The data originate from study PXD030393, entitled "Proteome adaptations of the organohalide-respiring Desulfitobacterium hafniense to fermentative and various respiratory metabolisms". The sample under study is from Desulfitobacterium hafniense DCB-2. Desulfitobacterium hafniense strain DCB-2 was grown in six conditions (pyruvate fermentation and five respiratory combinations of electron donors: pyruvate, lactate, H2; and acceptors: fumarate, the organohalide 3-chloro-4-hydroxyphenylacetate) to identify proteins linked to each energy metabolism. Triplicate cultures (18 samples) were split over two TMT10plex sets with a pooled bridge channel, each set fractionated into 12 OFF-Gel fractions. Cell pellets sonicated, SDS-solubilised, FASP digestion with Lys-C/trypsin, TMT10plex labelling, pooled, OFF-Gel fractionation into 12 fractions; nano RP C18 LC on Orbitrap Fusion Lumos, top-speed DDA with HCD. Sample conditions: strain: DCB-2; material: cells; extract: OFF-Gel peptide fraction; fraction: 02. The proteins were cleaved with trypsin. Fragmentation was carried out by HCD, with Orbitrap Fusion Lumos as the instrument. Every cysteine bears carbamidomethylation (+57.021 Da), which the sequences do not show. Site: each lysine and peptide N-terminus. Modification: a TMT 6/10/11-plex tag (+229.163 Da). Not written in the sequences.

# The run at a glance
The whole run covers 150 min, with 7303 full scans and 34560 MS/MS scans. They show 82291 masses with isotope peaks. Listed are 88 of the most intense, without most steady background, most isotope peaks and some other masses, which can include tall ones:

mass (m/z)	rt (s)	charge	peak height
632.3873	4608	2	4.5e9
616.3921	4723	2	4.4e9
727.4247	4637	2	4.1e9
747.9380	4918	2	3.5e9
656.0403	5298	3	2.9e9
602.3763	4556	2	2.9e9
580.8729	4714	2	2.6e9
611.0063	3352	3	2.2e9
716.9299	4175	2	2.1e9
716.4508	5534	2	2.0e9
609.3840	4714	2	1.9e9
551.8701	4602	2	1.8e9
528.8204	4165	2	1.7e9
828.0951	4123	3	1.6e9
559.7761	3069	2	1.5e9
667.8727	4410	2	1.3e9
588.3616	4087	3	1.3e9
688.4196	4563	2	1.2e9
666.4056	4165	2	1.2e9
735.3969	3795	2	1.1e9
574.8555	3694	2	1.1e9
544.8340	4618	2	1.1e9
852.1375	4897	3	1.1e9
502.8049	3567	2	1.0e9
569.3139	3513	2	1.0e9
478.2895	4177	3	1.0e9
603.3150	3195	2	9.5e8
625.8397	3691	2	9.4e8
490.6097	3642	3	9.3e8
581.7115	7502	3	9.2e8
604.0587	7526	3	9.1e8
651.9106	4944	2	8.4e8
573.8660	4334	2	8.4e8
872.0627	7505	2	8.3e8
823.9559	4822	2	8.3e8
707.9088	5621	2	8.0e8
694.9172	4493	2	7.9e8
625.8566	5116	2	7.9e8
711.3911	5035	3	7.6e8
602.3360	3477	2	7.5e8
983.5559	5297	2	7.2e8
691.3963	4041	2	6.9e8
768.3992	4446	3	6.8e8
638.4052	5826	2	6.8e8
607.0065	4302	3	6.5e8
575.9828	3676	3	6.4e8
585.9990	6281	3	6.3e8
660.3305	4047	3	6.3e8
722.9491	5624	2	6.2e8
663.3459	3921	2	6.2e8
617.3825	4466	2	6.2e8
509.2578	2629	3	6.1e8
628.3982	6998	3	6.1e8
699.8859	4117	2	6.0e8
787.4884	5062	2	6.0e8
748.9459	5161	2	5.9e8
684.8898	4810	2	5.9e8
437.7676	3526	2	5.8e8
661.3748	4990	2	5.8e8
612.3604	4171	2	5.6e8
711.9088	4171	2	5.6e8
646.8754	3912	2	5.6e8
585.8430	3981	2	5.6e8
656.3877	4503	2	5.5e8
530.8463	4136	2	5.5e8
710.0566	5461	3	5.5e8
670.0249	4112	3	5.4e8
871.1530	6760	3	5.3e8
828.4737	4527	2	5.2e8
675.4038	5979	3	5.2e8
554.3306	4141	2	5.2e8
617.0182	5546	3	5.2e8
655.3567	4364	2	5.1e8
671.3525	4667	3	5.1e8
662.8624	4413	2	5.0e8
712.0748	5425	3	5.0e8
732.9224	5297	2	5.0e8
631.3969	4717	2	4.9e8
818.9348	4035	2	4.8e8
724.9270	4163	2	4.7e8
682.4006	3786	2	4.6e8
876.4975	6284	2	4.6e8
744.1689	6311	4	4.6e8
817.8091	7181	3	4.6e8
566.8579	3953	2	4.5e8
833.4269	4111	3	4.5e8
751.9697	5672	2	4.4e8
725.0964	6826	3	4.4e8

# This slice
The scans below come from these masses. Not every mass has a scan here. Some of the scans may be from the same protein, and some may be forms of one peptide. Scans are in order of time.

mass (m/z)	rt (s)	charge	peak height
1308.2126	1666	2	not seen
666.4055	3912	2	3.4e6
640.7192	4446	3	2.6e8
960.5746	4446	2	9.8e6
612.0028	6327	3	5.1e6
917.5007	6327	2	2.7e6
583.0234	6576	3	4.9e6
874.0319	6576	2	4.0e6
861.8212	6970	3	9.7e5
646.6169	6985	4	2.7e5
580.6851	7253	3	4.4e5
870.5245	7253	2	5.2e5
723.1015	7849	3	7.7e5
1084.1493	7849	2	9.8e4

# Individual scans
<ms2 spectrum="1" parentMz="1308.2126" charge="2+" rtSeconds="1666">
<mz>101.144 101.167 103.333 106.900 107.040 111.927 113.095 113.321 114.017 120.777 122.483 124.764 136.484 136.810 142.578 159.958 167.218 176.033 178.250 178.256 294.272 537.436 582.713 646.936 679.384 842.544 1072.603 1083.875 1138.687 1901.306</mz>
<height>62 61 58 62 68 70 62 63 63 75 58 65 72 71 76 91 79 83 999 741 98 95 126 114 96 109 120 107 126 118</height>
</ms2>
Ions assigned: no assignments
Interpretation: no peptide assigned

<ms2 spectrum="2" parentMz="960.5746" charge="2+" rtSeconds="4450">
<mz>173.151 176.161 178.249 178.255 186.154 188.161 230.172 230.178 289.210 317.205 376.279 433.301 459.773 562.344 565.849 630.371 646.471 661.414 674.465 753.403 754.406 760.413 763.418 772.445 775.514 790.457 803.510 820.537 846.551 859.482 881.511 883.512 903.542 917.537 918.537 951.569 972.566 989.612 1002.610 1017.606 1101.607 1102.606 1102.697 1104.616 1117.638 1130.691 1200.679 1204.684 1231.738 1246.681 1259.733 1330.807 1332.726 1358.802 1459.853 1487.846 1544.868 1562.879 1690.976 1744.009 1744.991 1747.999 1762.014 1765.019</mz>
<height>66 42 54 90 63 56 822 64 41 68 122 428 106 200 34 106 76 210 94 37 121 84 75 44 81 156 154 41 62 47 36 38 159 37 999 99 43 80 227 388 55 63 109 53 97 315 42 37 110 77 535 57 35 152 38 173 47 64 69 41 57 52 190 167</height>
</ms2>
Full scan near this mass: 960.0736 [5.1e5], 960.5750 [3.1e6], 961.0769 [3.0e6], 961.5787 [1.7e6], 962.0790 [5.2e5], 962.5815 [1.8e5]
Ions assigned:
m/z 230.17: cleaved tag
m/z 289.21: a1+
m/z 317.21: b1+
m/z 376.28: y1+
m/z 433.30: y2+
m/z 562.34: y3+
m/z 565.85: b6++
m/z 630.37: b7++
m/z 646.47: a2+
m/z 661.41: y4+
m/z 674.47: b2+
m/z 772.45: y5-H2O+
m/z 775.51: a3+
m/z 790.46: y5+
m/z 803.51: b3+
m/z 903.54: y6+
m/z 918.54: b4+
m/z 951.57: precursor-H2O++
m/z 989.61: a5+
m/z 1002.61: y7+
m/z 1017.61: b5+
m/z 1102.70: a6+
m/z 1117.64: y8+
m/z 1130.69: b6+
m/z 1231.74: a7+
m/z 1246.68: y9+
m/z 1259.73: b7+
m/z 1330.81: a8+
m/z 1358.80: b8+
m/z 1459.85: a9+
m/z 1487.85: b9+
m/z 1544.87: b10+
Interpretation: SKEDVIEVEGK (very strong)

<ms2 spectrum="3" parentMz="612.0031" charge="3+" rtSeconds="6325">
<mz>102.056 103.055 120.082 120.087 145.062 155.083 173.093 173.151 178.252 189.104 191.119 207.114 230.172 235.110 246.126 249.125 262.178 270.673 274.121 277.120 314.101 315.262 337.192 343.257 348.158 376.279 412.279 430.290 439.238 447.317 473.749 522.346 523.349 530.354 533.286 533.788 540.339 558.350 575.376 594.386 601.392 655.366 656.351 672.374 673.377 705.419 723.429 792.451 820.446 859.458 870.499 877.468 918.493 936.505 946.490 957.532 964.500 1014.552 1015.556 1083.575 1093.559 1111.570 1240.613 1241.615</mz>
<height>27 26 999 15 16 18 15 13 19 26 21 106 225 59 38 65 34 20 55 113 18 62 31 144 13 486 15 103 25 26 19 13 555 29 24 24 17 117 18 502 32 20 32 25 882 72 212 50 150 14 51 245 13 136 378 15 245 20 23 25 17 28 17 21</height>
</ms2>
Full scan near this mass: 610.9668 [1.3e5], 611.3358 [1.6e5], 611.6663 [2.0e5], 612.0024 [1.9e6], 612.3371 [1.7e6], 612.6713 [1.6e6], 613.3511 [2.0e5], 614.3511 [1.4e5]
Ions assigned:
m/z 102.06: imm. E
m/z 120.08: imm. F
m/z 145.06: internal GS
m/z 207.11: internal SF-CO
m/z 230.17: cleaved tag
m/z 235.11: internal SF
m/z 249.13: internal FE-CO
m/z 262.18: y2++
m/z 277.12: internal FE
m/z 315.26: a1+
m/z 343.26: b1+
m/z 348.16: internal FEA
m/z 376.28: y1+
m/z 412.28: b2-H2O+
m/z 430.29: b2+
m/z 523.35: y2+
m/z 530.35: a3+
m/z 540.34: b3-H2O+
m/z 558.35: b3+
m/z 594.39: y3+
m/z 655.37: b4-H2O+
m/z 656.35: b4-NH3+
m/z 673.38: b4+
m/z 705.42: y4-H2O+
m/z 723.43: y4+
m/z 792.45: a5+
m/z 820.45: b5+
m/z 859.46: b6-H2O+
m/z 870.50: y5+
m/z 877.47: b6+
m/z 936.51: a7+
m/z 946.49: b7-H2O+
m/z 957.53: y6+
m/z 964.50: b7+
m/z 1014.55: y7+
m/z 1015.56: y7+ M+1
m/z 1083.58: a8+
m/z 1093.56: b8-H2O+
m/z 1111.57: b8+
m/z 1240.61: b9+
m/z 1241.62: b9+ M+1
Interpretation: ISQDFGSFEAFK (very strong)

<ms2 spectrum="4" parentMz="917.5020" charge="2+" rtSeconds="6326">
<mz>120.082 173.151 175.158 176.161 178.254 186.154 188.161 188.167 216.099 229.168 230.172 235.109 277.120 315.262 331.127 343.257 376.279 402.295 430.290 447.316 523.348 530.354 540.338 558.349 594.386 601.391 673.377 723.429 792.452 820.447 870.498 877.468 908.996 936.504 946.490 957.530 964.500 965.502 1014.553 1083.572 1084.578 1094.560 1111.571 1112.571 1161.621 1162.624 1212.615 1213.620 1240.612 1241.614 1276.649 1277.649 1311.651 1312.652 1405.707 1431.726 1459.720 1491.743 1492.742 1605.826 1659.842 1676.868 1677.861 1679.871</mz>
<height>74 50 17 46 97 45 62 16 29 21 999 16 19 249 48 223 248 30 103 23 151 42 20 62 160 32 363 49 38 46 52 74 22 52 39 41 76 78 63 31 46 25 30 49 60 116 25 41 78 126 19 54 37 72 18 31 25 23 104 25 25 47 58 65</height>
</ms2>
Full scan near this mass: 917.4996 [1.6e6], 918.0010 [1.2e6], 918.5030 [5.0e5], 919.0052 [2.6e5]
Same neutral mass as scan 3, in a different charge state and at about the same time. The peaks in common include that scan's b9+, y1+, y2+, y3+, y4+, y5+, y6+ and y7+.
Ions assigned:
m/z 120.08: imm. F
m/z 216.10: internal SQ
m/z 230.17: cleaved tag
m/z 235.11: internal SF
m/z 277.12: internal FE
m/z 315.26: a1+
m/z 331.13: internal SQD
m/z 343.26: b1+
m/z 376.28: y1+
m/z 402.30: a2+
m/z 430.29: b2+
m/z 523.35: y2+
m/z 530.35: a3+
m/z 540.34: b3-H2O+
m/z 558.35: b3+
m/z 594.39: y3+
m/z 673.38: b4+
m/z 723.43: y4+
m/z 792.45: a5+
m/z 820.45: b5+
m/z 870.50: y5+
m/z 877.47: b6+
m/z 936.50: a7+
m/z 946.49: b7-H2O+
m/z 957.53: y6+
m/z 964.50: b7+
m/z 965.50: b7+ M+1
m/z 1014.55: y7+
m/z 1083.57: a8+
m/z 1111.57: b8+
m/z 1161.62: y8+
m/z 1212.62: a9+
m/z 1240.61: b9+
m/z 1276.65: y9+
m/z 1311.65: b10+
m/z 1491.74: y11+
Interpretation: ISQDFGSFEAFK (very strong)

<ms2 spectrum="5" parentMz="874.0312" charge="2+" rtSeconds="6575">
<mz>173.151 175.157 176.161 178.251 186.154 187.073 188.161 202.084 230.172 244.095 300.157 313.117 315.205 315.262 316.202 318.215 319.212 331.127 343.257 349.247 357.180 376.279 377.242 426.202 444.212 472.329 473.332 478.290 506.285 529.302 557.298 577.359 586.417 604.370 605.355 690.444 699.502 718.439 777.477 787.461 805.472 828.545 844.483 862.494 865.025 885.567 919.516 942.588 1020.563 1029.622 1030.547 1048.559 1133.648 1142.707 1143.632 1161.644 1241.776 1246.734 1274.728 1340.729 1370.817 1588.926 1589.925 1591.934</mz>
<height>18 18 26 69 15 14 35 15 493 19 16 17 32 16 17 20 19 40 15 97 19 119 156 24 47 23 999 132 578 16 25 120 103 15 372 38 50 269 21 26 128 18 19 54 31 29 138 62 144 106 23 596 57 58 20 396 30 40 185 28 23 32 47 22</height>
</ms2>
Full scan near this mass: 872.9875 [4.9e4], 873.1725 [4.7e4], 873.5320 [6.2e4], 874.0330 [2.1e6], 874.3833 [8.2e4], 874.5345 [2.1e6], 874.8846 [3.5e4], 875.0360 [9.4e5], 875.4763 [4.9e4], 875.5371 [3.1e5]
Ions assigned:
m/z 187.07: internal GE
m/z 202.08: internal SGG
m/z 230.17: cleaved tag
m/z 244.10: internal GGE
m/z 300.16: internal GEL
m/z 331.13: internal SGGE
m/z 349.25: a1+
m/z 357.18: internal GGEL
m/z 376.28: y1+
m/z 377.24: b1+
m/z 473.33: y2+
m/z 478.29: a2+
m/z 506.29: b2+
m/z 577.36: a3+
m/z 586.42: y3+
m/z 605.36: b3+
m/z 690.44: a4+
m/z 699.50: y4+
m/z 718.44: b4+
m/z 777.48: a5+
m/z 787.46: b5-H2O+
m/z 805.47: b5+
m/z 828.55: y5+
m/z 844.48: b6-H2O+
m/z 862.49: b6+
m/z 865.03: precursor-H2O++
m/z 885.57: y6+
m/z 919.52: b7+
m/z 942.59: y7+
m/z 1020.56: a8+
m/z 1029.62: y8+
m/z 1030.55: b8-H2O+
m/z 1048.56: b8+
m/z 1133.65: a9+
m/z 1142.71: y9+
m/z 1143.63: b9-H2O+
m/z 1161.64: b9+
m/z 1241.78: y10+
m/z 1246.73: a10+
m/z 1274.73: b10+
m/z 1370.82: y11+
Interpretation: FEVLSGGELLPK (very strong)

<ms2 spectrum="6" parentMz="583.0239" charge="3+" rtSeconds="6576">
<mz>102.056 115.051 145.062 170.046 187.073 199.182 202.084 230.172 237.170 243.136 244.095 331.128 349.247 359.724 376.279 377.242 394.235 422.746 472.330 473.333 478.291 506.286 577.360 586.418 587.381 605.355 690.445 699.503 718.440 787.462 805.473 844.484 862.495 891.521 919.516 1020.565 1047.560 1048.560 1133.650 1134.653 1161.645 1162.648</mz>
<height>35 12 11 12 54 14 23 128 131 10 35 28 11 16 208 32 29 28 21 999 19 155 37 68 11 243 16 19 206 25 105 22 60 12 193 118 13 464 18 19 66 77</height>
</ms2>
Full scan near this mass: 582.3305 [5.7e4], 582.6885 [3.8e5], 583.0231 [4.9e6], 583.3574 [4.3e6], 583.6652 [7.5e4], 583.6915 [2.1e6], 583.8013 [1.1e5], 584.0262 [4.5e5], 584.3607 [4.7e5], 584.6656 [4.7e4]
The same neutral mass as scan 5, at another charge and at about the same time. Shared peaks include that scan's b6+, b7+, b8+, b9+, y1+, y2+, y3+ and y4+.
Ions assigned:
m/z 102.06: imm. E
m/z 115.05: internal GG
m/z 145.06: internal SG
m/z 187.07: internal GE
m/z 202.08: internal SGG
m/z 230.17: cleaved tag
m/z 237.17: y2++
m/z 243.14: internal EL
m/z 244.10: internal GGE
m/z 331.13: internal SGGE
m/z 349.25: a1+
m/z 376.28: y1+
m/z 377.24: b1+
m/z 473.33: y2+
m/z 478.29: a2+
m/z 506.29: b2+
m/z 577.36: a3+
m/z 586.42: y3+
m/z 605.36: b3+
m/z 690.45: a4+
m/z 699.50: y4+
m/z 718.44: b4+
m/z 787.46: b5-H2O+
m/z 805.47: b5+
m/z 844.48: b6-H2O+
m/z 862.50: b6+
m/z 891.52: a7+
m/z 919.52: b7+
m/z 1020.57: a8+
m/z 1048.56: b8+
m/z 1133.65: a9+
m/z 1134.65: a9+ M+1
m/z 1161.65: b9+
m/z 1162.65: b9+ M+1
Interpretation: FEVLSGGELLPK (very strong)

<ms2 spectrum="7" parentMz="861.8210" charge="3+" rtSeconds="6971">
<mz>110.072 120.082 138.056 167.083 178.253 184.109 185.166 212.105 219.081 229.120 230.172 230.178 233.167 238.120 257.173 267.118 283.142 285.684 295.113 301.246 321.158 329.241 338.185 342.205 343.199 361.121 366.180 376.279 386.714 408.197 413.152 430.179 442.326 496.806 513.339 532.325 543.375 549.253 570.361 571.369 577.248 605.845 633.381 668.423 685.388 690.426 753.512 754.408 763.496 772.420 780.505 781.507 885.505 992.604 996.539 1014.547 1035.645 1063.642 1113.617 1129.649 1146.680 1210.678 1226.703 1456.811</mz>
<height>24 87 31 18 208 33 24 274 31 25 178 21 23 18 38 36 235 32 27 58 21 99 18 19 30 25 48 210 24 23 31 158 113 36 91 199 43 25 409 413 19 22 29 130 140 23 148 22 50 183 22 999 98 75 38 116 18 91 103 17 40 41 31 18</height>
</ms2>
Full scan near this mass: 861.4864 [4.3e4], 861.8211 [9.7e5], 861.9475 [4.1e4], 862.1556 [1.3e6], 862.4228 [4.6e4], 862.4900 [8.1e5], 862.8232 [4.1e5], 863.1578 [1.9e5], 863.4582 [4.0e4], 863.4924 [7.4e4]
Ions assigned:
m/z 110.07: imm. H
m/z 120.08: imm. F
m/z 184.11: internal PN-CO
m/z 212.11: internal PN
m/z 219.08: internal AM(+15.99)
m/z 229.12: internal VE
m/z 230.17: cleaved tag
m/z 257.17: y2++
m/z 267.12: internal M(+15.99)F-CO
m/z 283.14: internal PNA
m/z 285.68: y3++
m/z 295.11: internal M(+15.99)F
m/z 301.25: a1+
m/z 329.24: b1+
m/z 342.21: internal LVE
m/z 343.20: y4++
m/z 376.28: y1+
m/z 386.71: y5++
m/z 408.20: internal M(+15.99)FL
m/z 430.18: internal PNAM(+15.99)
m/z 442.33: b2+
m/z 513.34: y2+
m/z 543.38: a3+
m/z 570.36: y3+
m/z 571.37: b3+
m/z 577.25: internal PNAM(+15.99)F
m/z 668.42: b4+
m/z 685.39: y4+
m/z 753.51: a5+
m/z 754.41: y5-H2O+
m/z 763.50: b5-H2O+
m/z 772.42: y5+
m/z 781.51: b5+
m/z 885.51: y6+
m/z 992.60: b7+
m/z 996.54: y7-H2O+
m/z 1014.55: y7+
m/z 1035.65: a8+
m/z 1063.64: b8+
m/z 1113.62: y8+
m/z 1146.68: b9-CH4SO+
m/z 1210.68: b9+
m/z 1226.70: y9+
m/z 1456.81: y11-CH4SO+
Interpretation: VLEPLPNAM(+15.99)FLVELSN(+0.98)GHK (very strong)

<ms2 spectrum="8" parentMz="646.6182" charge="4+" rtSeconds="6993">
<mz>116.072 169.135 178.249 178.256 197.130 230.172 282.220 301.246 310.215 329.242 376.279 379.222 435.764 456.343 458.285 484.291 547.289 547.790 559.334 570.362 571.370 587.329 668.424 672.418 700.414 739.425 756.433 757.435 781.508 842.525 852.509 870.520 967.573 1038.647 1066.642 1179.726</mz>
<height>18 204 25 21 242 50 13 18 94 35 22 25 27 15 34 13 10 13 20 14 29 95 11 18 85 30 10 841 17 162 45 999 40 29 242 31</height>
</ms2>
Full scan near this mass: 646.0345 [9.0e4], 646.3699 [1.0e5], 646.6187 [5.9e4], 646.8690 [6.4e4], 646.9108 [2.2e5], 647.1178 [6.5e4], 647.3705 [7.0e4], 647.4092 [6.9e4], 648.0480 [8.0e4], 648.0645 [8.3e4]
Ions assigned:
m/z 230.17: cleaved tag
m/z 301.25: a1+
m/z 329.24: b1+
m/z 376.28: y1+
m/z 570.36: y3+
m/z 571.37: b3+
m/z 668.42: b4+
m/z 781.51: b5+
Interpretation: VLEPLPNAM(+15.99)FLVELSN(+0.98)GHK (weak) / VLEPLPN(+0.98)AM(+15.99)FLVELSNGHK (very weak) / VLEPLP(+15.99)NAMFLVELSN(+0.98)GHK (very weak)
These differ only in where the modification sits.

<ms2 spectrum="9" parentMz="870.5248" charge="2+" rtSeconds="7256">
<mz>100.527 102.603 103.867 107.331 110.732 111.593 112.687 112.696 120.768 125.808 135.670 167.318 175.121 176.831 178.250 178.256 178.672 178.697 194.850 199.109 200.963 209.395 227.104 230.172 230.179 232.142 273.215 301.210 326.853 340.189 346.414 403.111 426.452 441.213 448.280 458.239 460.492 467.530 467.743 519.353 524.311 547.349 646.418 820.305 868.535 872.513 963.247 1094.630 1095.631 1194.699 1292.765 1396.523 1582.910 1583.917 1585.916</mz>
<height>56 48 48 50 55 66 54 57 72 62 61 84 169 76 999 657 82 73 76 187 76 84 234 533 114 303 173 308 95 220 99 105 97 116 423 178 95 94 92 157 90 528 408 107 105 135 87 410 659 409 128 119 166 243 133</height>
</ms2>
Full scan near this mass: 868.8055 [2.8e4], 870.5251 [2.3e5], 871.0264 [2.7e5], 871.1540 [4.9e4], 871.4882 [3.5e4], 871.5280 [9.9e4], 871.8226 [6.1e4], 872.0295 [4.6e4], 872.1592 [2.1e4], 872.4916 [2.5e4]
Ions assigned:
m/z 175.12: y1+
m/z 230.17: cleaved tag
m/z 232.14: y2+
m/z 273.22: a1+
m/z 301.21: b1+
m/z 340.19: internal PEI
m/z 441.21: y4-NH3+
m/z 448.28: b2+
m/z 458.24: y4+
m/z 519.35: a3+
m/z 524.31: internal PEILA
m/z 547.35: b3+
m/z 646.42: b4+
m/z 868.54: y8+
m/z 872.51: b6+
m/z 1094.63: y10+
m/z 1292.77: y12+
Interpretation: AFVVPEILALPEGR (very strong)

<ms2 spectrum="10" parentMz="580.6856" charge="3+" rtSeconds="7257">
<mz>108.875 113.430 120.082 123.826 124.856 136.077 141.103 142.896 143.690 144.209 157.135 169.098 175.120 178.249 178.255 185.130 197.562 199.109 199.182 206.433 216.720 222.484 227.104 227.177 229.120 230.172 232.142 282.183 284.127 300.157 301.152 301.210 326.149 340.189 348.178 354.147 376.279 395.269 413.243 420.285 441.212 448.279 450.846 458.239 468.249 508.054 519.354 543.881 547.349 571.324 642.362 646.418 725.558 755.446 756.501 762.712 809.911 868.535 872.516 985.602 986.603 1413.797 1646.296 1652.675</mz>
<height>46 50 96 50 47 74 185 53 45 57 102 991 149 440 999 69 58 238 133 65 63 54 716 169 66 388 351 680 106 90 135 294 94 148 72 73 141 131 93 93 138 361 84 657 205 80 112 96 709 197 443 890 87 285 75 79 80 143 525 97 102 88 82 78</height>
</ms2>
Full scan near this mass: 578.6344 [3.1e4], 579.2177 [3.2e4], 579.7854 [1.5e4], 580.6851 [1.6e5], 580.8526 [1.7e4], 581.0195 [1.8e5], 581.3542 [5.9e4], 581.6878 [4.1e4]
Same neutral mass as scan 9, at another charge and at about the same time. Shared peaks include that scan's b2+, b3+, b4+, b6+, y1+, y2+, y4+ and y8+.
Ions assigned:
m/z 120.08: imm. F
m/z 157.14: internal LA-CO
m/z 175.12: y1+
m/z 185.13: internal LA
m/z 199.11: internal PE-CO
m/z 199.18: internal IL-CO
m/z 227.10: internal PE
m/z 227.18: internal IL
m/z 230.17: cleaved tag
m/z 232.14: y2+
m/z 282.18: internal ALP
m/z 284.13: internal PEG
m/z 301.21: b1+
m/z 340.19: internal PEI
m/z 395.27: internal LALP
m/z 420.29: a2+
m/z 441.21: y4-NH3+
m/z 448.28: b2+
m/z 458.24: y4+
m/z 519.35: a3+
m/z 547.35: b3+
m/z 571.32: y5+
m/z 642.36: y6+
m/z 646.42: b4+
m/z 755.45: y7+
m/z 868.54: y8+
m/z 872.52: b6+
m/z 985.60: b7+
m/z 986.60: b7+ M+1
Interpretation: AFVVPEILALPEGR (very strong)

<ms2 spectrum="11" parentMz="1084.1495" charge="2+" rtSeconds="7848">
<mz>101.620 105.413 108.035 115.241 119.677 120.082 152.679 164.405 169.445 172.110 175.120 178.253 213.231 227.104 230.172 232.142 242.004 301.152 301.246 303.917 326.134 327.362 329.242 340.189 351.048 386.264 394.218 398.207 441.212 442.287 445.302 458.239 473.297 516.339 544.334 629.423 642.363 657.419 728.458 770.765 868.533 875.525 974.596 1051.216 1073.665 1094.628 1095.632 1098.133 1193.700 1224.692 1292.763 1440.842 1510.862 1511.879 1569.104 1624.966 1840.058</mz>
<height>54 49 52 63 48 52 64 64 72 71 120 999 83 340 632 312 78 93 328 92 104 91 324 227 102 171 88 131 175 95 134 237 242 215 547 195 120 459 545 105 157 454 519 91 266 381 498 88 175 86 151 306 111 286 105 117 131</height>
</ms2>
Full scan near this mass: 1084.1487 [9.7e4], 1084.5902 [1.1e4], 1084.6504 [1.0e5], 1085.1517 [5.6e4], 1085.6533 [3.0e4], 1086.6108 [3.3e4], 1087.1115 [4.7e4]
Against scan 9, this peptide measures about 427.25 Da heavier. The peaks in common include that scan's y1+, y2+, y4+, y8+, y10+ and y12+. Shifted by that mass: scan 9's b1+ to 728.46 (b6+ here), b2+ to 875.53 (b7+ here), b3+ to 974.60 (b8+ here), b4+ to 1073.67 (b9+ here).
Ions assigned:
m/z 120.08: imm. F
m/z 175.12: y1+
m/z 227.10: internal PE
m/z 230.17: cleaved tag
m/z 232.14: y2+
m/z 301.25: a1+
m/z 329.24: b1+
m/z 340.19: internal PEI
m/z 386.26: b2+
m/z 441.21: y4-NH3+
m/z 445.30: a3+
m/z 458.24: y4+
m/z 473.30: b3+
m/z 516.34: a4+
m/z 544.33: b4+
m/z 629.42: a5+
m/z 642.36: y6+
m/z 657.42: b5+
m/z 728.46: b6+
m/z 868.53: y8+
m/z 875.53: b7+
m/z 974.60: b8+
m/z 1073.67: b9+
m/z 1094.63: y10+
m/z 1095.63: y10+ M+1
m/z 1193.70: y11+
m/z 1292.76: y12+
Interpretation: VGSALAFVVPEILALPEGR (very strong)

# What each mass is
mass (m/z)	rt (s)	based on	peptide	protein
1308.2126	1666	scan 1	no label	-
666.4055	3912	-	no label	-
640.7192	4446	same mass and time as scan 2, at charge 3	SKEDVIEVEGK	infA
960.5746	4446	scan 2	SKEDVIEVEGK	infA
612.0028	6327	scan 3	ISQDFGSFEAFK	Superoxide dismutase (B8G178)
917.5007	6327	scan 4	ISQDFGSFEAFK	Superoxide dismutase (B8G178)
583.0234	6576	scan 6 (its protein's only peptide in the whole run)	FEVLSGGELLPK	FHA domain containing protein (B8FS76) (rests on one peptide)
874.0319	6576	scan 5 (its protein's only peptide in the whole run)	FEVLSGGELLPK	FHA domain containing protein (B8FS76) (rests on one peptide)
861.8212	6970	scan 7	VLEPLPNAM(+15.99)FLVELSN(+0.98)GHK	infA
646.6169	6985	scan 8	VLEPLPNAM(+15.99)FLVELSN(+0.98)GHK (only a guess)	infA, if the peptide is right
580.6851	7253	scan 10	AFVVPEILALPEGR	Oligopeptidase F (B8G012)
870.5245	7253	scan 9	AFVVPEILALPEGR	Oligopeptidase F (B8G012)
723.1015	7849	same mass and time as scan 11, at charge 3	VGSALAFVVPEILALPEGR	Oligopeptidase F (B8G012)
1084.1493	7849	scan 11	VGSALAFVVPEILALPEGR	Oligopeptidase F (B8G012)

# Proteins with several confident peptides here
- Scans 2 and 7: 2 peptides of Translation initiation factor IF-1 (infA, Q250K9). These scans cover residues 2-31 of its 72 residues. Scan 8 may belong here too.
- Scans 9, 10 and 11: 2 peptides of Oligopeptidase F (Dhaf_3050, B8G012). These scans cover residues 106-124 of its 599 residues.